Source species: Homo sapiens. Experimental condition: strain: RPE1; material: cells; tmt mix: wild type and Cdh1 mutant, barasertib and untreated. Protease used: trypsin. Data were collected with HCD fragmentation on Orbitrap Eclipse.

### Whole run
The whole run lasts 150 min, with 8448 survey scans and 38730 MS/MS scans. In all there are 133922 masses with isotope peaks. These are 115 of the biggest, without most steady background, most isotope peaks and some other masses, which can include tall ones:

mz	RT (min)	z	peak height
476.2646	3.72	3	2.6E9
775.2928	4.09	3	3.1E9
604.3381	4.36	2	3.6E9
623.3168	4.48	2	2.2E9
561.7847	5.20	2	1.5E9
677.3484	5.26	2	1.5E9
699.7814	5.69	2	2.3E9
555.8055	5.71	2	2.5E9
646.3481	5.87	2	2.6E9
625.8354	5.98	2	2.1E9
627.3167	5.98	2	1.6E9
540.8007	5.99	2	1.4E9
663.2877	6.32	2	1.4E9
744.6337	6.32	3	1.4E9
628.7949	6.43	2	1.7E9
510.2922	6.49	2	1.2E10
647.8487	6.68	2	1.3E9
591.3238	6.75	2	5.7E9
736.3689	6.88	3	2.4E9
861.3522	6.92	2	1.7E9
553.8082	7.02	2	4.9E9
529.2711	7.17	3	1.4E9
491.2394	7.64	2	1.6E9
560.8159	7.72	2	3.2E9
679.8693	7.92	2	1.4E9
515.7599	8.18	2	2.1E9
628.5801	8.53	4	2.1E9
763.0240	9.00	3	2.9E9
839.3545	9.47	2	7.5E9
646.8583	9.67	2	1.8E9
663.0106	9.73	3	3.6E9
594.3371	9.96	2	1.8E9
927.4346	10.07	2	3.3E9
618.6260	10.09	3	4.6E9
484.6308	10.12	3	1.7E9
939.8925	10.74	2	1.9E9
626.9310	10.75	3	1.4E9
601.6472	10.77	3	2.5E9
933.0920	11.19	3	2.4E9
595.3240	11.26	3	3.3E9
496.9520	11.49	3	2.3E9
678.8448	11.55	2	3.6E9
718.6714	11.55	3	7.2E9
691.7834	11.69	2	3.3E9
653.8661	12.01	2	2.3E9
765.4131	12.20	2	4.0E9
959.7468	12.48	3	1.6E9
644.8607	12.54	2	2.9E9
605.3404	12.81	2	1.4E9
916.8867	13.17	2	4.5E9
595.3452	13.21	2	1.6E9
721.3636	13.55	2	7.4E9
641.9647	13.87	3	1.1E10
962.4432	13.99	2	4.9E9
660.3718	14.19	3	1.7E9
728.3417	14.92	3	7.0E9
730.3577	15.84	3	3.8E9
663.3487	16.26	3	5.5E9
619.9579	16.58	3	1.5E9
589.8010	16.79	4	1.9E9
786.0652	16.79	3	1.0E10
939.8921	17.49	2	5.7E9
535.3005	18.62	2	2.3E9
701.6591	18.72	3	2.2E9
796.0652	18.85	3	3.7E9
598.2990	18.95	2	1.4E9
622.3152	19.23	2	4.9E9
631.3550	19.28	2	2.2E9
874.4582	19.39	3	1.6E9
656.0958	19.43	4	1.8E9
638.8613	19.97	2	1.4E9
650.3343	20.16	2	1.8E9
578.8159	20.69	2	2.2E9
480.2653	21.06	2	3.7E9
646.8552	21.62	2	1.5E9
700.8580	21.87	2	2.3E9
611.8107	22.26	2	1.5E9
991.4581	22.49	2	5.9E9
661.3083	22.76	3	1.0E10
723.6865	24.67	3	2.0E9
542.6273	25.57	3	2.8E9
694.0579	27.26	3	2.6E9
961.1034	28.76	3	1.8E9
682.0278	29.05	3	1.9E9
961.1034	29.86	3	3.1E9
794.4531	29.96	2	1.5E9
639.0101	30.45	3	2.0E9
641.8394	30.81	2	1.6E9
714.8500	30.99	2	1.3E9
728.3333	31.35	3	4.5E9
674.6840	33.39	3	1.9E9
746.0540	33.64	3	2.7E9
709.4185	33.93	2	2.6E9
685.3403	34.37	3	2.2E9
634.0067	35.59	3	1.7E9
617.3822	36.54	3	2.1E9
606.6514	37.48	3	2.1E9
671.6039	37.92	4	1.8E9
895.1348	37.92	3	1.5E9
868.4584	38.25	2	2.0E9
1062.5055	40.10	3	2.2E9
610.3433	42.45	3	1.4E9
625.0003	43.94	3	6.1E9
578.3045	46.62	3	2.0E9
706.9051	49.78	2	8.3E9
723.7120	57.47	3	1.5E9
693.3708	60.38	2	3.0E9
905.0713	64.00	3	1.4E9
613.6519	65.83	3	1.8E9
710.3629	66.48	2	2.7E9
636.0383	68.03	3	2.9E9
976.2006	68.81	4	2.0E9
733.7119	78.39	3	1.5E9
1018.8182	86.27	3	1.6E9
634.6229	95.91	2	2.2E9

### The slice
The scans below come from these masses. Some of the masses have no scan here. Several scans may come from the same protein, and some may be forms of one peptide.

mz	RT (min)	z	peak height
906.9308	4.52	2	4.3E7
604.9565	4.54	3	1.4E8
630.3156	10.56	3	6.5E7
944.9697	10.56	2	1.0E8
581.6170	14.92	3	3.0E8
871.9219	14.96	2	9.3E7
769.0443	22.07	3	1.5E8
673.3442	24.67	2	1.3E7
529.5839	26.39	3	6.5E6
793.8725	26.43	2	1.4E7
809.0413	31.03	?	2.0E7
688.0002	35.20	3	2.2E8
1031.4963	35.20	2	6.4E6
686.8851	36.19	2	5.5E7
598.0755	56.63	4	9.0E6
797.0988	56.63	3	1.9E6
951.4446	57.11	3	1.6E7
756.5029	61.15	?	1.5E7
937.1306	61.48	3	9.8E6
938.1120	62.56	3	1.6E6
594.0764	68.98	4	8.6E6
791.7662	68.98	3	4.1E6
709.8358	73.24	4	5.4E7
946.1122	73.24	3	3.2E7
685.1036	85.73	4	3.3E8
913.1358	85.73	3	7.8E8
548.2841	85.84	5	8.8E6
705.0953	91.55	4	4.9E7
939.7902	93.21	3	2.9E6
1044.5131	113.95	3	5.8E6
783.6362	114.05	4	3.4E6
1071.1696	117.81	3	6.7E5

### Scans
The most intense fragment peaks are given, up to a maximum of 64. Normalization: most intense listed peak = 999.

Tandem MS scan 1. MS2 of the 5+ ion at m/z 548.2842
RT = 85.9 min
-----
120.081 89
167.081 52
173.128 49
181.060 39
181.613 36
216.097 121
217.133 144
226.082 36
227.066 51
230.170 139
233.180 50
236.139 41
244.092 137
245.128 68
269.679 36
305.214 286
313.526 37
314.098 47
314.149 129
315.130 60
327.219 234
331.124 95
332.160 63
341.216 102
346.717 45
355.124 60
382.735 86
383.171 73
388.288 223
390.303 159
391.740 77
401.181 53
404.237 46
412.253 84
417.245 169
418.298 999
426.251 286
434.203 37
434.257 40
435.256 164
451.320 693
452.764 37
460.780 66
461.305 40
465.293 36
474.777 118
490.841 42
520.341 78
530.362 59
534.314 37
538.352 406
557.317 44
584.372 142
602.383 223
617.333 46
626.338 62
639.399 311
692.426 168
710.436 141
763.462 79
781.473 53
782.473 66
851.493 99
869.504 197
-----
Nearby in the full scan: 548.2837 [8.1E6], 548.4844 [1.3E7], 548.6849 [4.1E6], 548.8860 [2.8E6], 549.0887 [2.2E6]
Identified fragments:
451.320 → y1
538.352 → y2
269.679 → y2(2+)
639.399 → y3
710.436 → y4
781.473 → y5
418.298 → b1
520.341 → y2-H2O
692.426 → y4-H2O
346.717 → y4-H2O(2+)
763.462 → y5-H2O
584.372 → b3-H3PO4
782.473 → b5-H3PO4
869.504 → b6-H3PO4
390.303 → a1
216.097 → internal SQ
217.133 → internal PF-CO
244.092 → internal QD
245.128 → internal PF
314.149 → internal SPF-H2O
315.130 → internal DQA
331.124 → internal SQD
332.160 → internal SPF
120.081 → imm F
305.214 → cleaved tag
First choice: (tmtpro)-LPS(ph)PTSPFSSLSQDQAATSK(tmtpro) (uncertain, 40%); else (tmtpro)-LPSPT(ph)SPFSSLSQDQAATSK(tmtpro) (outside chance, 30%); else (tmtpro)-LPSPTS(ph)PFSSLSQDQAATSK(tmtpro) (outside chance, 15%)
Positional isomers that this scan does not fully resolve.

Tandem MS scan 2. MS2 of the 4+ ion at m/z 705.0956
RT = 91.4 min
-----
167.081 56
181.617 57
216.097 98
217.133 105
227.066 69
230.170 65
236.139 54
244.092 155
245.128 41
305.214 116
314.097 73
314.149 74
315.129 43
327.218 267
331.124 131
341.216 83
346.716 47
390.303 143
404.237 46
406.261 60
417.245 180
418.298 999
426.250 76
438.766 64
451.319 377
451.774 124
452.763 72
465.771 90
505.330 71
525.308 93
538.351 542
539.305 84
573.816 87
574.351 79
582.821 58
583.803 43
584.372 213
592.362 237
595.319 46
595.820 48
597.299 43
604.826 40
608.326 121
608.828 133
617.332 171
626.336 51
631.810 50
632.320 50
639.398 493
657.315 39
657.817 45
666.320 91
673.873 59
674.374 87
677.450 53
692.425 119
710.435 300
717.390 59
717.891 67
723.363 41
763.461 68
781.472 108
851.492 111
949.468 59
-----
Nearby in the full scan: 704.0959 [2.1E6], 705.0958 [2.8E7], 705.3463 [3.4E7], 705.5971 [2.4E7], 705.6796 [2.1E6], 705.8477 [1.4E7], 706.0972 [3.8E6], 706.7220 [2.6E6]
Identified fragments:
451.319 → y1
538.351 → y2
639.398 → y3
710.435 → y4
781.472 → y5
418.298 → b1
692.425 → y4-H2O
346.716 → y4-H2O(2+)
763.461 → y5-H2O
584.372 → b3-H3PO4
949.468 → b6-H3PO4
390.303 → a1
216.097 → internal SQ
217.133 → internal PF-CO
244.092 → internal QD
245.128 → internal PF
315.129 → internal DQA
331.124 → internal SQD
305.214 → cleaved tag
First choice: (tmtpro)-LPS(ph)PTS(ph)PFSSLSQDQAATSK(tmtpro) (favoured, 75%); else (tmtpro)-LPS(ph)PT(ph)SPFSSLSQDQAATSK(tmtpro) (outside chance, 10%)
Positional isomers that this scan does not fully resolve.

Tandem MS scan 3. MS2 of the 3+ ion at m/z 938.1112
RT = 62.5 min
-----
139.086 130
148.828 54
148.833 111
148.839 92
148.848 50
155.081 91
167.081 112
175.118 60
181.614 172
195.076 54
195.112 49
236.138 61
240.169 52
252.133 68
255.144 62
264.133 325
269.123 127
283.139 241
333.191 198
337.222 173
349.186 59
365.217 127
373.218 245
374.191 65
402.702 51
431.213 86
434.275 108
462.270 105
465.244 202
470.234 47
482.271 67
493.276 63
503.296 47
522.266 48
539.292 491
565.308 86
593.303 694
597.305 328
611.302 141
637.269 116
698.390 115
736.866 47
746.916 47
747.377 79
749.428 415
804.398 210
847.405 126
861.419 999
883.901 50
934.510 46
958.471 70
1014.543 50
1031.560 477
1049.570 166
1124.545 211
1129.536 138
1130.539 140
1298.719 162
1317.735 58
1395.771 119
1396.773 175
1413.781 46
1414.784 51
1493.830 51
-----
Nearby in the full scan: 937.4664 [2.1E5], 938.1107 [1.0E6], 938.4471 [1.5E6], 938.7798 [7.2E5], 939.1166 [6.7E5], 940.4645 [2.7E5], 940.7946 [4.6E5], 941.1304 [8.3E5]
Identified fragments:
175.118 → y1
373.218 → y3
637.269 → y5
847.405 → y7
1129.536 → y10
465.244 → b1
593.303 → b2
747.377 → b4
804.398 → b5
861.419 → b6
958.471 → b7
539.292 → y5-H3PO4
749.428 → y7-H3PO4
934.510 → y9-H3PO4
1031.560 → y10-H3PO4
1298.719 → y13-H3PO4
1395.771 → y14-H3PO4
698.390 → y14-H3PO4(2+)
746.916 → y15-H3PO4(2+)
1124.545 → b9-H3PO4
565.308 → a2
155.081 → internal PG
195.112 → internal PP
252.133 → internal GPP
269.123 → internal PGGG
283.139 → internal QPG
349.186 → internal PPPG
365.217 → internal PPGI
462.270 → internal PPPGI
493.276 → internal PGQPL
1130.539 → y10 13C
1396.773 → y14-H3PO4 13C
First choice: (tmtpro)-C(cam)QPGGGPPS(ph)PPPGIPGQPLPS(ph)PTR (secure, 99%)

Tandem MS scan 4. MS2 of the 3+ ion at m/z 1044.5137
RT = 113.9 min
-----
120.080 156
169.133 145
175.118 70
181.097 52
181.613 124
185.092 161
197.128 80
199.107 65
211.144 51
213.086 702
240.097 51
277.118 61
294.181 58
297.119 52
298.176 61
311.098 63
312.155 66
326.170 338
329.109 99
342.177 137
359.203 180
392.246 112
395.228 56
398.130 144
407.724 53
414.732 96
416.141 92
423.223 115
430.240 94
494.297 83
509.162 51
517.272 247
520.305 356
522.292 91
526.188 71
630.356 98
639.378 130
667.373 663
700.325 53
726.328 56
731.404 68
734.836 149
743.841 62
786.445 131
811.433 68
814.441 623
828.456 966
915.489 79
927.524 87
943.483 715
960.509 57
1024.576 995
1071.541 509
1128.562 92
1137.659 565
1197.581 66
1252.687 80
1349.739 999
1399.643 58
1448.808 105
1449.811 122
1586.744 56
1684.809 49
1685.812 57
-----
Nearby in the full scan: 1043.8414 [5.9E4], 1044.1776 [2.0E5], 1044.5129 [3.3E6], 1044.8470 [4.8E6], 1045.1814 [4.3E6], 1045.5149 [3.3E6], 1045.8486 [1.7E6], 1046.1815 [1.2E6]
Identified fragments:
175.118 → y1
359.203 → y3
430.240 → y4
517.272 → y5
630.356 → y6
731.404 → y7
828.456 → y8
414.732 → y8(2+)
927.524 → y9
1024.576 → y10
1137.659 → y11
1252.687 → y12
1349.739 → y13
1448.808 → y14
392.246 → b1
520.305 → b2
667.373 → b3
814.441 → b4
943.483 → b5
1071.541 → b6
1128.562 → b7
342.177 → y3-NH3
811.433 → y8-NH3
1197.581 → b8-H3PO4
1399.643 → b10-H3PO4
1684.809 → b13-H3PO4
639.378 → a3
786.445 → a4
915.489 → a5
169.133 → internal VP-CO
181.097 → internal PT-H2O
185.092 → internal PS
197.128 → internal VP
199.107 → internal PT
211.144 → internal LP
213.086 → internal PD
277.118 → internal FE
294.181 → internal PVP
298.176 → internal VPT
312.155 → internal VPD
326.170 → internal PDL
395.228 → internal PVPT
423.223 → internal PDLP
522.292 → internal PDLPV
120.080 → imm F
1449.811 → y14 13C
1685.812 → b13-H3PO4 13C
First choice: (tmtpro)-SQFFEQGS(ph)SDSVVPDLPVPTISAPSR (favoured, 65%); else (tmtpro)-SQFFEQGSS(ph)DSVVPDLPVPTISAPSR (outside chance, 35%)
Positional isomers that this scan does not fully resolve.

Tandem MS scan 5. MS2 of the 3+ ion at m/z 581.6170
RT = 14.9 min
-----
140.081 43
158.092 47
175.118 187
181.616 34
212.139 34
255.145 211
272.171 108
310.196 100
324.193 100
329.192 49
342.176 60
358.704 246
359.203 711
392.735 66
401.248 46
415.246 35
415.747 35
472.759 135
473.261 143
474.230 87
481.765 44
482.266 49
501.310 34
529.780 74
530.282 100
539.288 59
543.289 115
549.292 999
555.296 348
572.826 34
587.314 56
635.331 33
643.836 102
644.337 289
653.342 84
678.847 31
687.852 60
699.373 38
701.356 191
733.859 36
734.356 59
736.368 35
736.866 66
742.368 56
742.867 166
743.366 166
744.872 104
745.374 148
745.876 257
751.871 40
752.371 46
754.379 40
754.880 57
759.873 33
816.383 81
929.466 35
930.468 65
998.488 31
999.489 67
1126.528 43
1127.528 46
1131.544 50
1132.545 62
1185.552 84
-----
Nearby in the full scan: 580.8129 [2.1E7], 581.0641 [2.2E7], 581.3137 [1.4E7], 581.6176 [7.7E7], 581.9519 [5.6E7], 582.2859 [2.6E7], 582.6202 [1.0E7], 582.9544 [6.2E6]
Identified fragments:
175.118 → y1
272.171 → y2
359.203 → y3
474.230 → y4
587.314 → y5
701.356 → y6
816.383 → y7
929.466 → y8
324.193 → b3(2+)
158.092 → y1-NH3
255.145 → y2-NH3
342.176 → y3-NH3
998.488 → y9-H3PO4
1127.528 → y10-H3PO4
501.310 → b2-NH3
358.704 → b4-H3PO4(2+)
415.246 → b5-H3PO4(2+)
472.759 → b6-H3PO4(2+)
529.780 → b7-H3PO4(2+)
643.836 → b9-H3PO4(2+)
415.747 → b5-H3PO4(2+) 13C
473.261 → b6-H3PO4(2+) 13C
First choice: (tmtpro)-RGES(ph)LDNLDSPR (secure, 99%)

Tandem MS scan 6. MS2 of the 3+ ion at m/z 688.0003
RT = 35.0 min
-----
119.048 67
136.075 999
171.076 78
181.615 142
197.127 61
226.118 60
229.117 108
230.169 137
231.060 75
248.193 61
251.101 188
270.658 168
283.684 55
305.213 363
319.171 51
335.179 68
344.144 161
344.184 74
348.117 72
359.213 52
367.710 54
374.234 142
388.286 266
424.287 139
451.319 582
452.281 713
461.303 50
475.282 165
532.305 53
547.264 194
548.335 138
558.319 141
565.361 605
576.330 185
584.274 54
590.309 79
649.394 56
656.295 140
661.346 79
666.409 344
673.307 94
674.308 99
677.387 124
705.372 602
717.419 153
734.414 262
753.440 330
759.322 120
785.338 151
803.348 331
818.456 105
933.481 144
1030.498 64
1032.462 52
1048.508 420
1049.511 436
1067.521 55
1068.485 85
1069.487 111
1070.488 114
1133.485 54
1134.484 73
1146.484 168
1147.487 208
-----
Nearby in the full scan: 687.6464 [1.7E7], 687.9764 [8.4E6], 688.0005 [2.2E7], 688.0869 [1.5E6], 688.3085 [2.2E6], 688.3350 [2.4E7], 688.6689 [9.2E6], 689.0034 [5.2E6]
Identified fragments:
451.319 → y1
565.361 → y2
666.409 → y3
753.440 → y4
674.308 → b3
803.348 → b4
1146.484 → b7
548.335 → y2-NH3
475.282 → b2-H3PO4
576.330 → b3-H3PO4
656.295 → b3-H2O
705.372 → b4-H3PO4
785.338 → b4-H2O
818.456 → b5-H3PO4
933.481 → b6-H3PO4
1048.508 → b7-H3PO4
229.117 → internal LD
231.060 → internal DD
251.101 → internal YS
344.144 → internal LDD
136.075 → imm Y
305.213 → cleaved tag
1049.511 → b7-H3PO4 13C
1147.487 → b7 13C
First choice: (tmtpro)-S(ph)TTELDDYSTNK(tmtpro) (probable, 95%)

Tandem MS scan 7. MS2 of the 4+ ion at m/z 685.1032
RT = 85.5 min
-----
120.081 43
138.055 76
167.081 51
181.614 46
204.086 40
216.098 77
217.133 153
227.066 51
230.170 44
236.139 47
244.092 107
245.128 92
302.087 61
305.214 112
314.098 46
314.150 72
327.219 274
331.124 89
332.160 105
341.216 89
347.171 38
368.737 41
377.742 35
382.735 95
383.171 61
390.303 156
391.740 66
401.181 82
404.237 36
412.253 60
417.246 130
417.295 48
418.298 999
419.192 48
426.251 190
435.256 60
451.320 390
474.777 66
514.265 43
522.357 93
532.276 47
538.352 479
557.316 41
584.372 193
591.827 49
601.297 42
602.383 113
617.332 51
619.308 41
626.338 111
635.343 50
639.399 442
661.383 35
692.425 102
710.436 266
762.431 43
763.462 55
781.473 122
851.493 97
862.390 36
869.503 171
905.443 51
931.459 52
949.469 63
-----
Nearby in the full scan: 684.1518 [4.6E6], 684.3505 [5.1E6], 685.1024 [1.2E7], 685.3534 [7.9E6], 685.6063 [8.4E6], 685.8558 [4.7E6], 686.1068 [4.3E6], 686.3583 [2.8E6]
Identified fragments:
451.320 → y1
538.352 → y2
639.399 → y3
710.436 → y4
781.473 → y5
418.298 → b1
692.425 → y4-H2O
763.462 → y5-H2O
584.372 → b3-H3PO4
869.503 → b6-H3PO4
949.469 → b6-H2O
390.303 → a1
216.098 → internal SQ
217.133 → internal PF-CO
244.092 → internal QD
245.128 → internal PF
314.150 → internal SPF-H2O
331.124 → internal SQD
332.160 → internal SPF
419.192 → internal SPFS
532.276 → internal PFSSL
619.308 → internal PFSSLS
120.081 → imm F
305.214 → cleaved tag
First choice: (tmtpro)-LPS(ph)PTSPFSSLSQDQAATSK(tmtpro) (favoured, 70%); else (tmtpro)-LPSPT(ph)SPFSSLSQDQAATSK(tmtpro) (outside chance, 10%); else (tmtpro)-LPSPTS(ph)PFSSLSQDQAATSK(tmtpro) (outside chance, 5%)
Positional isomers that this scan does not fully resolve.

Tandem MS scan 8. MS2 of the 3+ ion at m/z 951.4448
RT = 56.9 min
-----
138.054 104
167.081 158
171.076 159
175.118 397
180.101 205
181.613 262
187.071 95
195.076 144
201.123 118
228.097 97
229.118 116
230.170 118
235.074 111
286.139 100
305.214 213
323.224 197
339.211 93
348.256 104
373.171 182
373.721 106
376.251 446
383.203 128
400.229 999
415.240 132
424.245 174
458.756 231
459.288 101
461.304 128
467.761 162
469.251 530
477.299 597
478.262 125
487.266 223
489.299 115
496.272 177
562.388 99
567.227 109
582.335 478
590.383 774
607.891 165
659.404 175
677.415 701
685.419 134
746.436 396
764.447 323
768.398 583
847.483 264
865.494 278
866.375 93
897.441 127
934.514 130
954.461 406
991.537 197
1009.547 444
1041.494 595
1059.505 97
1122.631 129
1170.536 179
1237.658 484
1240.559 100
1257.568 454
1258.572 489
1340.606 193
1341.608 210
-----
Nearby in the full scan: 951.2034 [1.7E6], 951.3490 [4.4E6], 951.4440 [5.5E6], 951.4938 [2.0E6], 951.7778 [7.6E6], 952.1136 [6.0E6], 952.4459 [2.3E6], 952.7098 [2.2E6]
Identified fragments:
175.118 → y1
400.229 → y3
567.227 → y4
866.375 → y7
376.251 → b1
477.299 → b2
590.383 → b3
677.415 → b4
764.447 → b5
865.494 → b6
1009.547 → b8
1122.631 → b9
1237.658 → b10
383.203 → y3-NH3
469.251 → y4-H3PO4
582.335 → y5-H3PO4
768.398 → y7-H3PO4
897.441 → y8-H3PO4
954.461 → y9-H3PO4
1041.494 → y10-H3PO4
1170.536 → y11-H3PO4
1257.568 → y12-H3PO4
459.288 → b2-H2O
659.404 → b4-H2O
746.436 → b5-H2O
847.483 → b6-H2O
934.514 → b7-H2O
991.537 → b8-H2O
348.256 → a1
562.388 → a3
187.071 → internal GE
201.123 → internal LS
229.118 → internal LD
235.074 → internal M(ox)S
286.139 → internal GLD
373.171 → internal SGLD
305.214 → cleaved tag
1258.572 → y12-H3PO4 13C
First choice: (tmtpro)-ATLSSTSGLDLM(ox)SESGEGEIS(ph)PQR (secure, 99%)

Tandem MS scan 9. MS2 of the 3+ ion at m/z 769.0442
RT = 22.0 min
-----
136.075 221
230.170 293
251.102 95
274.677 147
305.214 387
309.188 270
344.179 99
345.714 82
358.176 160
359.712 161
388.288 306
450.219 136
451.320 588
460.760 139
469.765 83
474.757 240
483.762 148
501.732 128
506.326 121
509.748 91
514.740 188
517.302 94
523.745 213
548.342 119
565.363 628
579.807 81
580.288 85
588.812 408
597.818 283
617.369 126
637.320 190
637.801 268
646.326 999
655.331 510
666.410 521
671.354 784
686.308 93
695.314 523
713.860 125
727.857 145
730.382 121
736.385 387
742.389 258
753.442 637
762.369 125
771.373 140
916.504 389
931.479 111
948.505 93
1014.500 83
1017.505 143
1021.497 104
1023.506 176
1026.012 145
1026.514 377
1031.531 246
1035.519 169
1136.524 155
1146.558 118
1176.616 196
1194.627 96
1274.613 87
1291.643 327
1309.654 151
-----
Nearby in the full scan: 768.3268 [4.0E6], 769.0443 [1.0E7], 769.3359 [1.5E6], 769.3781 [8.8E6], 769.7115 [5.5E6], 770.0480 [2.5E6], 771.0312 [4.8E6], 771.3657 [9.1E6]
Against scan 6, the neutral mass is about 243.13 Da heavier. Shared peaks include that scan's y1, y2, y3 and y4.
Identified fragments:
451.320 → y1
565.363 → y2
666.410 → y3
753.442 → y4
916.504 → y5
1031.531 → y6
1146.558 → y7
548.342 → b2
274.677 → b2(2+)
358.176 → b3(2+)
523.745 → b6(2+)
580.288 → b7(2+)
637.801 → b8(2+)
695.314 → b9(2+)
1014.500 → y6-NH3
617.369 → b3-H3PO4
309.188 → b3-H3PO4(2+)
359.712 → b4-H3PO4(2+)
450.219 → b5-H2O(2+)
948.505 → b6-H3PO4
474.757 → b6-H3PO4(2+)
514.740 → b6-H2O(2+)
1176.616 → b8-H3PO4
588.812 → b8-H3PO4(2+)
1291.643 → b9-H3PO4
646.326 → b9-H3PO4(2+)
686.308 → b9-H2O(2+)
727.857 → b10-H3PO4(2+)
771.373 → b11-H3PO4(2+)
736.385 → p-H3PO4(3+)
251.102 → internal YS
344.179 → internal TEL
136.075 → imm Y
305.214 → cleaved tag
First choice: (tmtpro)-SRS(ph)TTELDDYSTNK(tmtpro) (probable, 85%); else (tmtpro)-S(ph)RSTTELDDYSTNK(tmtpro) (outside chance, 15%)
Positional isomers that this scan does not fully resolve.

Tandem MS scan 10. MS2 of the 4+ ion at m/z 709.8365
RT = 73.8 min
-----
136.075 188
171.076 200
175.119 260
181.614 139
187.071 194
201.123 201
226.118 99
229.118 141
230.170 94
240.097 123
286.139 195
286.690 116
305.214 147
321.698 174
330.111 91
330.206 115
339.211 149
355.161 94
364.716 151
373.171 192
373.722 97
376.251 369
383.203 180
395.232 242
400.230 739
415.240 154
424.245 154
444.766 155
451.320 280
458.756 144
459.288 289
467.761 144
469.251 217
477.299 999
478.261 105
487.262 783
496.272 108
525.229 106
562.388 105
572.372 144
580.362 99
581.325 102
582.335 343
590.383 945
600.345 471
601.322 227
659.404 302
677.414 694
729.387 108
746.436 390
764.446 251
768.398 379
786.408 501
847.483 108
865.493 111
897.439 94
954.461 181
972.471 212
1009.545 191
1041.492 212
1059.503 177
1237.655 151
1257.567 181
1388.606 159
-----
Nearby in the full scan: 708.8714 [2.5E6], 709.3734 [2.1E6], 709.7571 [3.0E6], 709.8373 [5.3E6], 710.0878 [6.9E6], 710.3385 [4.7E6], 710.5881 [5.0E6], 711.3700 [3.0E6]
Relative to scan 8, this peptide measures about 16.00 Da lighter. Recurring here: that scan's b3, b4, b5, b6, b8, b10, y1 and y3.
Identified fragments:
175.119 → y1
400.230 → y3
487.262 → y4
600.345 → y5
729.387 → y6
786.408 → y7
972.471 → y9
1059.503 → y10
376.251 → b1
477.299 → b2
590.383 → b3
677.414 → b4
764.446 → b5
865.493 → b6
1009.545 → b8
1237.655 → b10
383.203 → y3-NH3
469.251 → y4-H2O
582.335 → y5-H2O
768.398 → y7-H2O
897.439 → y8-H2O
954.461 → y9-H2O
1041.492 → y10-H2O
1257.567 → y12-H3PO4
1388.606 → y13-H3PO4
459.288 → b2-H2O
572.372 → b3-H2O
659.404 → b4-H2O
746.436 → b5-H2O
847.483 → b6-H2O
562.388 → a3
187.071 → internal GE
201.123 → internal LS
226.118 → internal PQ
229.118 → internal LD
286.139 → internal GLD
373.171 → internal SGLD
305.214 → cleaved tag
First choice: (tmtpro)-ATLSSTSGLDLMS(ph)ESGEGEISPQR (favoured, 65%); else (tmtpro)-ATLSSTSGLDLMSES(ph)GEGEISPQR (outside chance, 30%)
Positional isomers that this scan does not fully resolve.

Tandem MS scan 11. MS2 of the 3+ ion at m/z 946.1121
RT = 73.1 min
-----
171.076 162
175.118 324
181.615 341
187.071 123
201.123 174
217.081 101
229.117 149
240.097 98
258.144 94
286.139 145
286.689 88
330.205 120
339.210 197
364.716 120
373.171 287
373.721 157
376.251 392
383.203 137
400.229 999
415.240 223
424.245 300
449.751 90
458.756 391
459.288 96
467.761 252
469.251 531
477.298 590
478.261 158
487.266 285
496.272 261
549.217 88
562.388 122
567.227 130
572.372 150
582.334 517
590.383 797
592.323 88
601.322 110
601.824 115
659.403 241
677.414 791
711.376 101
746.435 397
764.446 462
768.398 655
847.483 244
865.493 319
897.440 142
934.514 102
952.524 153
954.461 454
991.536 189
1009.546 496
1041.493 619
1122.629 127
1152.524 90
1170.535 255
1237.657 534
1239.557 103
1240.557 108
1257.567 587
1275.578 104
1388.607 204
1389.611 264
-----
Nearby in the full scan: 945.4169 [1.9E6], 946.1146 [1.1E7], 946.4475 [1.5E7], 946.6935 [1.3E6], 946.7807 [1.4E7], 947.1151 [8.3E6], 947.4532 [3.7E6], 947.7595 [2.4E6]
Against scan 8, this peptide measures about 16.00 Da lighter. Recurring here: that scan's b5, b6, b8, b9, b10, y1, y3 and y4.
Identified fragments:
175.118 → y1
400.229 → y3
567.227 → y4
376.251 → b1
477.298 → b2
590.383 → b3
677.414 → b4
764.446 → b5
865.493 → b6
952.524 → b7
1009.546 → b8
1122.629 → b9
1237.657 → b10
383.203 → y3-NH3
469.251 → y4-H3PO4
549.217 → y4-H2O
582.334 → y5-H3PO4
711.376 → y6-H3PO4
768.398 → y7-H3PO4
897.440 → y8-H3PO4
954.461 → y9-H3PO4
1041.493 → y10-H3PO4
1170.535 → y11-H3PO4
1257.567 → y12-H3PO4
1388.607 → y13-H3PO4
459.288 → b2-H2O
572.372 → b3-H2O
659.403 → b4-H2O
746.435 → b5-H2O
847.483 → b6-H2O
934.514 → b7-H2O
991.536 → b8-H2O
562.388 → a3
187.071 → internal GE
201.123 → internal LS
217.081 → internal SE
229.117 → internal LD
258.144 → internal SGL
286.139 → internal GLD
373.171 → internal SGLD
1389.611 → y13-H3PO4 13C
First choice: (tmtpro)-ATLSSTSGLDLMSESGEGEIS(ph)PQR (secure, 99%)

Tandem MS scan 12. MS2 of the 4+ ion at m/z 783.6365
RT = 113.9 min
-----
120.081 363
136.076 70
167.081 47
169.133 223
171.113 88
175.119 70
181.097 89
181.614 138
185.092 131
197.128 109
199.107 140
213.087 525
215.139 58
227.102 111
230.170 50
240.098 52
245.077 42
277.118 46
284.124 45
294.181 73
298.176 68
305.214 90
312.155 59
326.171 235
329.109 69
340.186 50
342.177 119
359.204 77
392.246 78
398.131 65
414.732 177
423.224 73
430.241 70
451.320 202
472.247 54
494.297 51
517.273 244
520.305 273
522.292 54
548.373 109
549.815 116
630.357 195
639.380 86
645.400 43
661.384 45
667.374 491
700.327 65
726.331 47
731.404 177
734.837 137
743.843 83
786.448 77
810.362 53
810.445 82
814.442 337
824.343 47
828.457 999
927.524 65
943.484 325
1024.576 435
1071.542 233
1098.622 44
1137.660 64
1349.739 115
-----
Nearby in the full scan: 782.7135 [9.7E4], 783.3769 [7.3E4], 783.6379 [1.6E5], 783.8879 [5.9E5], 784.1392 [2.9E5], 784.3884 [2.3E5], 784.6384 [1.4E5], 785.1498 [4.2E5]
Identified fragments:
175.119 → y1
359.204 → y3
430.241 → y4
517.273 → y5
630.357 → y6
731.404 → y7
828.457 → y8
414.732 → y8(2+)
927.524 → y9
1024.576 → y10
1137.660 → y11
1349.739 → y13
392.246 → b1
520.305 → b2
667.374 → b3
814.442 → b4
943.484 → b5
1071.542 → b6
342.177 → y3-NH3
810.445 → y8-H2O
639.380 → a3
786.448 → a4
167.081 → internal PS-H2O
169.133 → internal VP-CO
171.113 → internal PT-CO
181.097 → internal PT-H2O
185.092 → internal PS
197.128 → internal VP
199.107 → internal PT
213.087 → internal PD
215.139 → internal TI
277.118 → internal FE
294.181 → internal PVP
298.176 → internal VPT
312.155 → internal VPD
326.171 → internal PDL
423.224 → internal PDLP
522.292 → internal PDLPV
120.081 → imm F
305.214 → cleaved tag
First choice: (tmtpro)-SQFFEQGS(ph)SDSVVPDLPVPTISAPSR (uncertain, 50%); else (tmtpro)-SQFFEQGSS(ph)DSVVPDLPVPTISAPSR (uncertain, 45%); else (tmtpro)-SQFFEQGSSDS(ph)VVPDLPVPTISAPSR (outside chance, 5%)
Positional isomers that this scan does not fully resolve.

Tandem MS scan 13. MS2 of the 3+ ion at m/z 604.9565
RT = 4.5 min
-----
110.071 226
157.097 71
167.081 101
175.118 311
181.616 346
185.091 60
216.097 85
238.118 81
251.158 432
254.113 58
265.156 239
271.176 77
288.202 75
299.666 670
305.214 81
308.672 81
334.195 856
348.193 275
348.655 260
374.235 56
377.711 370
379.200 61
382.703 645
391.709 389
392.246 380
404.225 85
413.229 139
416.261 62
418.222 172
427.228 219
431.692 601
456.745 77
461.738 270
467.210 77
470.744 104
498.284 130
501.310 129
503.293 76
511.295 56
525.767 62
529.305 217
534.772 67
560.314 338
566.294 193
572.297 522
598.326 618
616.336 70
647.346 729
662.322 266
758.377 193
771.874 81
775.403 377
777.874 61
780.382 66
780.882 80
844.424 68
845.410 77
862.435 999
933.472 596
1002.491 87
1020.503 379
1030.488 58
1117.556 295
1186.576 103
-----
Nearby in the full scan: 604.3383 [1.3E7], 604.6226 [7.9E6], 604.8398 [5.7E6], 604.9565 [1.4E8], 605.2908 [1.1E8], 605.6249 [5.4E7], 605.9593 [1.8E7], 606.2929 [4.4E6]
Identified fragments:
175.118 → y1
288.202 → y2
416.261 → y3
503.293 → y4
560.314 → y5
647.346 → y6
775.403 → y7
862.435 → y8
933.472 → y9
1020.503 → y10
1117.556 → y11
392.246 → b1
529.305 → b2
265.156 → b2(2+)
348.655 → b3(2+)
271.176 → y2-NH3
758.377 → y7-NH3
379.200 → y7-H2O(2+)
844.424 → y8-H2O
845.410 → y8-NH3
1002.491 → y10-H2O
1186.576 → y12-H3PO4
662.322 → y13-H3PO4(2+)
511.295 → b2-H2O
598.326 → b3-H3PO4
299.666 → b3-H3PO4(2+)
348.193 → b4-H3PO4(2+)
391.709 → b5-H3PO4(2+)
431.692 → b5-H2O(2+)
427.228 → b6-H3PO4(2+)
467.210 → b6-H2O(2+)
470.744 → b7-H3PO4(2+)
534.772 → b8-H3PO4(2+)
501.310 → a2
572.297 → p-H3PO4(3+)
157.097 → internal PS-CO
167.081 → internal PS-H2O
185.091 → internal PS
216.097 → internal SQ
110.071 → imm H
305.214 → cleaved tag
First choice: (tmtpro)-SHS(ph)PSASQSGSQLR (secure, 99%)

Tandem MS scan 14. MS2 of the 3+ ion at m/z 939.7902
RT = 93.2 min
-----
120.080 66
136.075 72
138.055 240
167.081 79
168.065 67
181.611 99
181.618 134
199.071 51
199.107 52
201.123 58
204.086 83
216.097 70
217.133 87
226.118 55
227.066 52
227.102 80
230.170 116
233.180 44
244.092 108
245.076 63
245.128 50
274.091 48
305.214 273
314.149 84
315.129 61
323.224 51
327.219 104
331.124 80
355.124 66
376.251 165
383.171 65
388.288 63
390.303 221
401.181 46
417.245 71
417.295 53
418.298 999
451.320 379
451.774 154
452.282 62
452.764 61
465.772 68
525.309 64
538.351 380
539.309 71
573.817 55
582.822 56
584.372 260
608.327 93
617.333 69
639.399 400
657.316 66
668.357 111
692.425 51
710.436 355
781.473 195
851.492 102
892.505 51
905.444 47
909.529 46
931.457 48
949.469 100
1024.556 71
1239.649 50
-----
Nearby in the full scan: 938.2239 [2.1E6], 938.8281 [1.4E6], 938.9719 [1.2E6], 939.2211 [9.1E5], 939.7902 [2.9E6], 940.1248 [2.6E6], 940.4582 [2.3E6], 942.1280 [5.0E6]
Identified fragments:
451.320 → y1
538.351 → y2
639.399 → y3
710.436 → y4
781.473 → y5
909.529 → y6
1024.556 → y7
1239.649 → y9
418.298 → b1
692.425 → y4-H2O
892.505 → y6-NH3
668.357 → y10-NH3(2+)
584.372 → b3-H3PO4
949.469 → b6-H3PO4
390.303 → a1
199.107 → internal PT
201.123 → internal SL
216.097 → internal SQ
217.133 → internal PF-CO
244.092 → internal QD
245.128 → internal PF
315.129 → internal DQA
331.124 → internal SQD
120.080 → imm F
305.214 → cleaved tag
First choice: (tmtpro)-LPS(ph)PTS(ph)PFSSLSQDQAATSK(tmtpro) (favoured, 70%); else (tmtpro)-LPS(ph)PT(ph)SPFSSLSQDQAATSK(tmtpro) (outside chance, 10%); else (tmtpro)-LPSPT(ph)S(ph)PFSSLSQDQAATSK(tmtpro) (outside chance, 5%)
Positional isomers that this scan does not fully resolve.

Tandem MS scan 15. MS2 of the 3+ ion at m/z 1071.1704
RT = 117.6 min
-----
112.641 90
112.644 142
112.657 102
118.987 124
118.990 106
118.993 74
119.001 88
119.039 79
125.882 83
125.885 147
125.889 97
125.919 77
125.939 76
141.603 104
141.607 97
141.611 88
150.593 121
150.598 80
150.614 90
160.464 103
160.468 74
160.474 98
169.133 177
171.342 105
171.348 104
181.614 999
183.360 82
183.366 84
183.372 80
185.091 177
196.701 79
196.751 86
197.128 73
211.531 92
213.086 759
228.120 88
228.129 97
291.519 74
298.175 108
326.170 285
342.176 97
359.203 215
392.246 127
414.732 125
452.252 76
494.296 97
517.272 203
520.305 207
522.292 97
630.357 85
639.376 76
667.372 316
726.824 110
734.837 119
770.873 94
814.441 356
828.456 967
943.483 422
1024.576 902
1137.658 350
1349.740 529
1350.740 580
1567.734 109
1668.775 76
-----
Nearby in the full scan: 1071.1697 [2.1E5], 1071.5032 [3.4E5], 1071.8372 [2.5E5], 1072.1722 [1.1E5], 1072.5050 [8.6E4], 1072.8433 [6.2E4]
Identified fragments:
359.203 → y3
517.272 → y5
630.357 → y6
828.456 → y8
414.732 → y8(2+)
1024.576 → y10
1137.658 → y11
1349.740 → y13
392.246 → b1
520.305 → b2
667.372 → b3
814.441 → b4
943.483 → b5
342.176 → y3-NH3
639.376 → a3
169.133 → internal VP-CO
185.091 → internal PS
197.128 → internal VP
213.086 → internal PD
298.175 → internal VPT
326.170 → internal PDL
522.292 → internal PDLPV
1350.740 → y13 13C
First choice: (tmtpro)-SQFFEQGS(ph)SDS(ph)VVPDLPVPTISAPSR (outside chance, 35%); else (tmtpro)-SQFFEQGS(ph)S(ph)DSVVPDLPVPTISAPSR (outside chance, 30%); else (tmtpro)-SQFFEQGSS(ph)DS(ph)VVPDLPVPTISAPSR (outside chance, 25%)
Positional isomers that this scan does not fully resolve.

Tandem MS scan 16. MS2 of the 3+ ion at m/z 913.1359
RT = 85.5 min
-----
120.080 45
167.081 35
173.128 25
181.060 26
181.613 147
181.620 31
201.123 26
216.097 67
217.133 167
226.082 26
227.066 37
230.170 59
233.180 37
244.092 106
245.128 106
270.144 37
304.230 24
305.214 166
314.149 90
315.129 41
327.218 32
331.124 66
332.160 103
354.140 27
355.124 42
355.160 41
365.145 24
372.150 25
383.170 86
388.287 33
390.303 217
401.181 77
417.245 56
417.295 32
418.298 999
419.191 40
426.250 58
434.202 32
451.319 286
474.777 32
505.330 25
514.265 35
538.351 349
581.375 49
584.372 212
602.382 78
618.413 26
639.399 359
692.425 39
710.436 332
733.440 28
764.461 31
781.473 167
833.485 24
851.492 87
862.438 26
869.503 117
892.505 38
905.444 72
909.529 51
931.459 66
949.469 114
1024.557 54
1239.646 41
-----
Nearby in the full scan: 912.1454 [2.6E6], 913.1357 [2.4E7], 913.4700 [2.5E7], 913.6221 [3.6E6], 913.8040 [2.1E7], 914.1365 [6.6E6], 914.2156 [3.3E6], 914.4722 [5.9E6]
Identified fragments:
451.319 → y1
538.351 → y2
639.399 → y3
710.436 → y4
781.473 → y5
909.529 → y6
1024.557 → y7
1239.646 → y9
418.298 → b1
602.382 → b3
692.425 → y4-H2O
892.505 → y6-NH3
584.372 → b3-H2O
869.503 → b6-H3PO4
949.469 → b6-H2O
390.303 → a1
173.128 → internal SL-CO
201.123 → internal SL
216.097 → internal SQ
217.133 → internal PF-CO
244.092 → internal QD
245.128 → internal PF
314.149 → internal PFS-H2O
315.129 → internal DQA
331.124 → internal SQD
332.160 → internal PFS
372.150 → internal QDQ
419.191 → internal PFSS
120.080 → imm F
305.214 → cleaved tag
First choice: (tmtpro)-LPSPTS(ph)PFSSLSQDQAATSK(tmtpro) (uncertain, 40%); else (tmtpro)-LPS(ph)PTSPFSSLSQDQAATSK(tmtpro) (outside chance, 35%); else (tmtpro)-LPSPT(ph)SPFSSLSQDQAATSK(tmtpro) (outside chance, 20%)
Positional isomers that this scan does not fully resolve.

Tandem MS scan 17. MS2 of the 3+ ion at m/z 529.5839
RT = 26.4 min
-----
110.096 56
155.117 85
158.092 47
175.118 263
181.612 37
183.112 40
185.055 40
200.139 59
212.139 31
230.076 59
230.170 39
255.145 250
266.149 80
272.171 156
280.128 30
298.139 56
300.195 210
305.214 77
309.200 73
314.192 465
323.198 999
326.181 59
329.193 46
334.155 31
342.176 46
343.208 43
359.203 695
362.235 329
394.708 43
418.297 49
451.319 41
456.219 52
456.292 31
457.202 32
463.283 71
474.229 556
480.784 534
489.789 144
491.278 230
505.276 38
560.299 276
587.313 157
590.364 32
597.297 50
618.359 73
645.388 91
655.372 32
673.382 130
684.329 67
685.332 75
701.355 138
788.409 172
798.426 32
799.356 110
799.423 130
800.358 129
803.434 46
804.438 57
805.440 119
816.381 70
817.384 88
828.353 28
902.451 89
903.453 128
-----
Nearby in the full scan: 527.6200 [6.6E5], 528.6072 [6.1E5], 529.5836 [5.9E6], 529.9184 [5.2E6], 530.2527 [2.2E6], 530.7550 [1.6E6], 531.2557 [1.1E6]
Compared with scan 5, the neutral mass is about 156.10 Da lighter. The peaks in common include that scan's y1, y2, y3, y4, y5, y6 and y7.
Identified fragments:
175.118 → y1
272.171 → y2
359.203 → y3
474.229 → y4
587.313 → y5
701.355 → y6
816.381 → y7
362.235 → b1
491.278 → b2
158.092 → y1-NH3
255.145 → y2-NH3
342.176 → y3-NH3
456.219 → y4-H2O
457.202 → y4-NH3
684.329 → y6-NH3
799.356 → y7-NH3
560.299 → b3-H3PO4
673.382 → b4-H3PO4
788.409 → b5-H3PO4
902.451 → b6-H3PO4
463.283 → a2
230.076 → internal DN
305.214 → cleaved tag
First choice: (tmtpro)-GES(ph)LDNLDSPR (secure, 99%)

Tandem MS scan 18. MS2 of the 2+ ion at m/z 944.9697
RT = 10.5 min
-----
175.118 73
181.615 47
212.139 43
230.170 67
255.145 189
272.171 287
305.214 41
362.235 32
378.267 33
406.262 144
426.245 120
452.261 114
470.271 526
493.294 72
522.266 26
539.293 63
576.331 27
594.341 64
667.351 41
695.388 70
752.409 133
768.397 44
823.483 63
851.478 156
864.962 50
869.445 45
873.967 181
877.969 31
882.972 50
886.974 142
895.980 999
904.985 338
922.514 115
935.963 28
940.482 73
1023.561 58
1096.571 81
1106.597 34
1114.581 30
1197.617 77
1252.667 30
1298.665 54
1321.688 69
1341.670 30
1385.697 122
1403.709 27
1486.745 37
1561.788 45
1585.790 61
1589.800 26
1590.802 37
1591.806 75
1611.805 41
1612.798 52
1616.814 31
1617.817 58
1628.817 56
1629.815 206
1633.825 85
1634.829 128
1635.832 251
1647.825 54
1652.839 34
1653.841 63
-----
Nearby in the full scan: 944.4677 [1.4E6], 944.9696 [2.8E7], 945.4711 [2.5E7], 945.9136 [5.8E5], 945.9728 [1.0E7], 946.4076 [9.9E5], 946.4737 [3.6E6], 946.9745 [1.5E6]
Identified fragments:
175.118 → y1
272.171 → y2
470.271 → y4
406.262 → b1
493.294 → b2
594.341 → b3
695.388 → b4
752.409 → b5
851.478 → b6
922.514 → b7
1023.561 → b8
1252.667 → b10
255.145 → y2-NH3
452.261 → y4-H2O
539.293 → y5-H3PO4
667.351 → y6-H3PO4
768.397 → y7-H3PO4
869.445 → y8-H3PO4
940.482 → y9-H3PO4
1096.571 → y11-H3PO4
1197.617 → y12-H3PO4
1298.665 → y13-H3PO4
1385.697 → y14-H3PO4
576.331 → b3-H2O
1106.597 → b9-H2O
1321.688 → b11-H3PO4
378.267 → a1
823.483 → a6
895.980 → p-H3PO4(2+)
935.963 → p-H2O(2+)
305.214 → cleaved tag
First choice: (tmtpro)-TSTTGVATTQS(ph)PTPR (secure, 98%)

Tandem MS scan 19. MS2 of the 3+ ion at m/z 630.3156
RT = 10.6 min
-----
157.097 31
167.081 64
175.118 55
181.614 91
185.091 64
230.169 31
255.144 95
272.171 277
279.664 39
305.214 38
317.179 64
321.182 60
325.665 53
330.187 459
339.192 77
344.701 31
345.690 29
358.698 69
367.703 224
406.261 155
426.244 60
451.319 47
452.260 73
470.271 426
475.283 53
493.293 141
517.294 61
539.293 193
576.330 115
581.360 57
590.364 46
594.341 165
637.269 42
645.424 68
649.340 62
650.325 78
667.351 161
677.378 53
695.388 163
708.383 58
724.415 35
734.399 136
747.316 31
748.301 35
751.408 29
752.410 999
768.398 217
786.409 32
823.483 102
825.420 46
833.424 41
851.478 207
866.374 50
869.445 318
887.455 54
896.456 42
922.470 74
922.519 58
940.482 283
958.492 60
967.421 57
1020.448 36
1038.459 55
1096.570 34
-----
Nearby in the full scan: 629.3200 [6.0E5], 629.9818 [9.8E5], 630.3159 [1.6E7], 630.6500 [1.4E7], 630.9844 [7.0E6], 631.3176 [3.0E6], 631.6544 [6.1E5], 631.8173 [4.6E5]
Same neutral mass as scan 18, at another charge and at about the same time. Recurring here: scan 18's b3, b4, b5, b6, b7, y1, y2 and y4.
Identified fragments:
175.118 → y1
272.171 → y2
470.271 → y4
637.269 → y5
866.374 → y7
967.421 → y8
1038.459 → y9
406.261 → b1
493.293 → b2
594.341 → b3
695.388 → b4
752.410 → b5
851.478 → b6
922.519 → b7
255.144 → y2-NH3
452.260 → y4-H2O
539.293 → y5-H3PO4
667.351 → y6-H3PO4
747.316 → y6-H2O
748.301 → y6-NH3
768.398 → y7-H3PO4
869.445 → y8-H3PO4
940.482 → y9-H3PO4
1020.448 → y9-H2O
1096.570 → y11-H3PO4
475.283 → b2-H2O
576.330 → b3-H2O
677.378 → b4-H2O
734.399 → b5-H2O
724.415 → a5
823.483 → a6
157.097 → internal GV
305.214 → cleaved tag
First choice: (tmtpro)-TSTTGVATTQS(ph)PTPR (probable, 95%)

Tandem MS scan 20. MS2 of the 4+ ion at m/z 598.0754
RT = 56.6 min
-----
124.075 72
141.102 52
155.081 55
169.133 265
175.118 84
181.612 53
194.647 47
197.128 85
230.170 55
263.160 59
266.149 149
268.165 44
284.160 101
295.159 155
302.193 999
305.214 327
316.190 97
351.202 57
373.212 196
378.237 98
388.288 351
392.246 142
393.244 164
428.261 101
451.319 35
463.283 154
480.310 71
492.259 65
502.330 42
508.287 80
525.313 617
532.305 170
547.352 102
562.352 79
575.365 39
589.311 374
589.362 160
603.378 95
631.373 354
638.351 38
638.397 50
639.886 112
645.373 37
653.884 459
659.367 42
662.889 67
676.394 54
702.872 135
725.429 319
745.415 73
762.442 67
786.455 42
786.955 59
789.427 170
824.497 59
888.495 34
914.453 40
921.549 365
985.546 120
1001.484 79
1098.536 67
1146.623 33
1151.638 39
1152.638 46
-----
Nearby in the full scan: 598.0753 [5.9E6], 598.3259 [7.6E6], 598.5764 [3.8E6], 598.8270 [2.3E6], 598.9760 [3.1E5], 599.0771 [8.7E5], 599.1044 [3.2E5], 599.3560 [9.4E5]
Identified fragments:
175.118 → y1
492.259 → y4
589.311 → y5
295.159 → y5(2+)
789.427 → y7
888.495 → y8
985.546 → y9
392.246 → b1
463.283 → b2
638.351 → b6(2+)
702.872 → b7(2+)
428.261 → y4-CH4SO
525.313 → y5-CH4SO
263.160 → y5-CH4SO(2+)
638.397 → y6-CH4SO
725.429 → y7-CH4SO
824.497 → y8-CH4SO
921.549 → y9-CH4SO
532.305 → b3-H3PO4
631.373 → b4-H3PO4
745.415 → b5-H3PO4
589.362 → b6-H3PO4(2+)
653.884 → b7-H3PO4(2+)
266.149 → internal PVS-H2O
268.165 → internal LPG
284.160 → internal PVS
676.394 → internal NK(tmtpro)E
305.214 → cleaved tag
First choice: (tmtpro)-SAS(ph)VNK(tmtpro)EPVSLPGIM(ox)R (secure, 99%)

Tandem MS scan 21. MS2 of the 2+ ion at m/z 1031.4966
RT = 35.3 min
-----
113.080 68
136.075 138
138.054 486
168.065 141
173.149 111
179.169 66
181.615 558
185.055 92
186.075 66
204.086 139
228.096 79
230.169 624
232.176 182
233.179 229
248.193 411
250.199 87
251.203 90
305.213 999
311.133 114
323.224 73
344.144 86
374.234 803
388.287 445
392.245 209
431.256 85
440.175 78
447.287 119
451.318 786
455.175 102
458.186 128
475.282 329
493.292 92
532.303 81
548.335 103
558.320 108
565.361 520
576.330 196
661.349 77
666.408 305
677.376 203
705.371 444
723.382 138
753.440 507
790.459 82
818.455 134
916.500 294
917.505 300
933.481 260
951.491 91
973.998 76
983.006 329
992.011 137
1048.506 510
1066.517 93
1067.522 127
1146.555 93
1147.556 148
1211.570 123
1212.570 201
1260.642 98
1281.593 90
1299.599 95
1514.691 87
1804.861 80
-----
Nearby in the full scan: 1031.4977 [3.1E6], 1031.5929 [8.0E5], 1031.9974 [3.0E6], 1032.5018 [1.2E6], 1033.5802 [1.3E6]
The same neutral mass as scan 6, in a different charge state and at about the same time. A modification may sit on another residue here, which would move the fragments between the two sites. Recurring here: that scan's y1, y2, y3 and y4.
Identified fragments:
451.318 → y1
565.361 → y2
666.408 → y3
753.440 → y4
916.500 → y5
1146.555 → y7
392.245 → b1
493.292 → b2
548.335 → y2-NH3
475.282 → b2-H2O
576.330 → b3-H3PO4
705.371 → b4-H3PO4
818.455 → b5-H3PO4
933.481 → b6-H3PO4
1048.506 → b7-H3PO4
1211.570 → b8-H3PO4
344.144 → internal LDD
136.075 → imm Y
305.213 → cleaved tag
917.505 → y5 13C
First choice: (tmtpro)-STT(ph)ELDDYSTNK(tmtpro) (probable, 95%)

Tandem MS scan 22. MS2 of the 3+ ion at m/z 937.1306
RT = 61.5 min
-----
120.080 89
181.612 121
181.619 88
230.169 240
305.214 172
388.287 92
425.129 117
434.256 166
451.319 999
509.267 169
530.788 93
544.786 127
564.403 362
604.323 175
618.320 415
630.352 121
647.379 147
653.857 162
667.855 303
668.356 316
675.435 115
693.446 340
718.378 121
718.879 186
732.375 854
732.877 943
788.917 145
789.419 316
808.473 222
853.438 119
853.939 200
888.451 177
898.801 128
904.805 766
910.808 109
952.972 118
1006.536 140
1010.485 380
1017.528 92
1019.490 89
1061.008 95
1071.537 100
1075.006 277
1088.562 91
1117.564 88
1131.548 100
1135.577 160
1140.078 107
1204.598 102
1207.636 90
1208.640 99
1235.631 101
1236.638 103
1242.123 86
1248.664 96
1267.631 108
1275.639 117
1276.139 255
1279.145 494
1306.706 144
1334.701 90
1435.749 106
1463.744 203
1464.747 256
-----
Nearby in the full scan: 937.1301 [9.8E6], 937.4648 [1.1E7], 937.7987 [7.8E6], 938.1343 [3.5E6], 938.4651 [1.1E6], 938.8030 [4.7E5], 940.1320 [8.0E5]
Identified fragments:
451.319 → y1
808.473 → y4
434.256 → b1
647.379 → b3
1017.528 → b7
509.267 → b7(2+)
1088.562 → b8
544.786 → b8(2+)
1235.631 → b9
618.320 → b9(2+)
1334.701 → b10
667.855 → b10(2+)
1463.744 → b11
732.375 → b11(2+)
788.917 → b12(2+)
853.438 → b13(2+)
1006.536 → y6-H3PO4
1135.577 → y7-H3PO4
1248.664 → y8-H3PO4
630.352 → b3-NH3
1071.537 → b8-NH3
1207.636 → a9
1306.706 → a10
1435.749 → a11
120.080 → imm F
305.214 → cleaved tag
668.356 → b10(2+) 13C
732.877 → b11(2+) 13C
853.939 → b13(2+) 13C
1208.640 → a9 13C
1236.638 → b9 13C
1464.747 → b11 13C
First choice: (tmtpro)-EGRPSGEAFVELES(ph)EEEVK(tmtpro) (secure, 99%)

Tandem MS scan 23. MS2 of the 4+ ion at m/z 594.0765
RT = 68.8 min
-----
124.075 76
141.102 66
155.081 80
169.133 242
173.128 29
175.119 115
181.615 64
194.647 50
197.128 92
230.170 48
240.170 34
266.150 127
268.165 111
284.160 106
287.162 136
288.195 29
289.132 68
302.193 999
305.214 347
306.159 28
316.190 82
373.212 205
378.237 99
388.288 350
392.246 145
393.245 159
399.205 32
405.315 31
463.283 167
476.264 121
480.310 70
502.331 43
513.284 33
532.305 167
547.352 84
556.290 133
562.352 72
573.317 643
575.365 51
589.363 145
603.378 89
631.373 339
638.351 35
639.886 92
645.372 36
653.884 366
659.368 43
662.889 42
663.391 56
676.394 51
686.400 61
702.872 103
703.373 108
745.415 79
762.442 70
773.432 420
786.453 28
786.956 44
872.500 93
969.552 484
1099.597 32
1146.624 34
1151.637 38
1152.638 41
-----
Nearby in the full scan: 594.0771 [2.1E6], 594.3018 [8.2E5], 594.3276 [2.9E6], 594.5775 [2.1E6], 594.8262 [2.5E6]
Against scan 20, the neutral mass is about 16.00 Da lighter. The peaks in common include scan 20's b1, b2, b6(2+), b7(2+) and y1. Moved by the same mass, divided by the ion's charge: scan 20's y4 to 476.264, y5 to 573.317, y5(2+) to 287.162, y7 to 773.432, y8 to 872.500.
Identified fragments:
175.119 → y1
306.159 → y2
476.264 → y4
573.317 → y5
287.162 → y5(2+)
686.400 → y6
773.432 → y7
872.500 → y8
969.552 → y9
392.246 → b1
463.283 → b2
638.351 → b6(2+)
702.872 → b7(2+)
289.132 → y2-NH3
556.290 → y5-NH3
532.305 → b3-H3PO4
631.373 → b4-H3PO4
745.415 → b5-H3PO4
589.363 → b6-H3PO4(2+)
653.884 → b7-H3PO4(2+)
155.081 → internal PG
169.133 → internal PV-CO
197.128 → internal PV
266.150 → internal PVS-H2O
268.165 → internal LPG
284.160 → internal PVS
399.205 → internal PGIM
547.352 → internal NK(tmtpro)
562.352 → internal K(tmtpro)E
676.394 → internal NK(tmtpro)E
305.214 → cleaved tag
703.373 → b7(2+) 13C
First choice: (tmtpro)-SAS(ph)VNK(tmtpro)EPVSLPGIMR (secure, 99%)

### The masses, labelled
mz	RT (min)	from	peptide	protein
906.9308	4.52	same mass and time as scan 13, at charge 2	(tmtpro)-SHS(ph)PSASQSGSQLR	LMO7
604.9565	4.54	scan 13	(tmtpro)-SHS(ph)PSASQSGSQLR	LMO7
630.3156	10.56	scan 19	(tmtpro)-TSTTGVATTQS(ph)PTPR	LMO7
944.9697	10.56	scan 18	(tmtpro)-TSTTGVATTQS(ph)PTPR	LMO7
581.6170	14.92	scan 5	(tmtpro)-RGES(ph)LDNLDSPR	LMO7
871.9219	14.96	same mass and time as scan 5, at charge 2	(tmtpro)-RGES(ph)LDNLDSPR	LMO7
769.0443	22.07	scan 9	(tmtpro)-SRS(ph)TTELDDYSTNK(tmtpro) (site uncertain)	LMO7
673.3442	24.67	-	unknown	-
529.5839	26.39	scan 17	(tmtpro)-GES(ph)LDNLDSPR	LMO7
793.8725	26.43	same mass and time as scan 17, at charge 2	(tmtpro)-GES(ph)LDNLDSPR	LMO7
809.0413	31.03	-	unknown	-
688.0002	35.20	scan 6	(tmtpro)-S(ph)TTELDDYSTNK(tmtpro)	LMO7
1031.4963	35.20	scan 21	(tmtpro)-STT(ph)ELDDYSTNK(tmtpro)	LMO7
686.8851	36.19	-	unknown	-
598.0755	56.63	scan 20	(tmtpro)-SAS(ph)VNK(tmtpro)EPVSLPGIM(ox)R	LMO7
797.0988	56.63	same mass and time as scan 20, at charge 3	(tmtpro)-SAS(ph)VNK(tmtpro)EPVSLPGIM(ox)R	LMO7
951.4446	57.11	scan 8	(tmtpro)-ATLSSTSGLDLM(ox)SESGEGEIS(ph)PQR	LMO7
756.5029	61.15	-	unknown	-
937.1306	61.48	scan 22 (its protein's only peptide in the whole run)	(tmtpro)-EGRPSGEAFVELES(ph)EEEVK(tmtpro)	HNRNPH2 (rests on one peptide)
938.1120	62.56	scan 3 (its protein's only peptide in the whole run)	(tmtpro)-C(cam)QPGGGPPS(ph)PPPGIPGQPLPS(ph)PTR	SEMA4C (rests on one peptide)
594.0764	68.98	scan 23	(tmtpro)-SAS(ph)VNK(tmtpro)EPVSLPGIMR	LMO7
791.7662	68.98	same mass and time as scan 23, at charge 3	(tmtpro)-SAS(ph)VNK(tmtpro)EPVSLPGIMR	LMO7
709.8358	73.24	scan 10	(tmtpro)-ATLSSTSGLDLMS(ph)ESGEGEISPQR (site uncertain)	LMO7
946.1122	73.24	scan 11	(tmtpro)-ATLSSTSGLDLMSESGEGEIS(ph)PQR	LMO7
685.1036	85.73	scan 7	(tmtpro)-LPS(ph)PTSPFSSLSQDQAATSK(tmtpro) (site uncertain)	LMO7
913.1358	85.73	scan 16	(tmtpro)-LPSPTS(ph)PFSSLSQDQAATSK(tmtpro) (site uncertain)	LMO7
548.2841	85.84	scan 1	(tmtpro)-LPS(ph)PTSPFSSLSQDQAATSK(tmtpro) (site uncertain)	LMO7
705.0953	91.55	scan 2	(tmtpro)-LPS(ph)PTS(ph)PFSSLSQDQAATSK(tmtpro) (site uncertain)	LMO7
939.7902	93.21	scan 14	(tmtpro)-LPS(ph)PTS(ph)PFSSLSQDQAATSK(tmtpro) (site uncertain)	LMO7
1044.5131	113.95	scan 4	(tmtpro)-SQFFEQGS(ph)SDSVVPDLPVPTISAPSR (site uncertain)	LMO7
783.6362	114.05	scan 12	(tmtpro)-SQFFEQGS(ph)SDSVVPDLPVPTISAPSR (site uncertain)	LMO7
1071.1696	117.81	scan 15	(tmtpro)-SQFFEQGS(ph)SDS(ph)VVPDLPVPTISAPSR (site uncertain)	LMO7

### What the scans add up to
- Scans 1, 2, 4, 5, 6, 7, 8, 9, 10, 11, 12, 13, 14, 15, 16, 17, 18, 19, 20, 21 and 23: 10 peptides of LIM domain only protein 7 (LMO7, Q8WWI1). These scans cover residues 986-1029, 1197-1222, 1421-1434, 1491-1518 and 1576-1604 of its 1683 residues.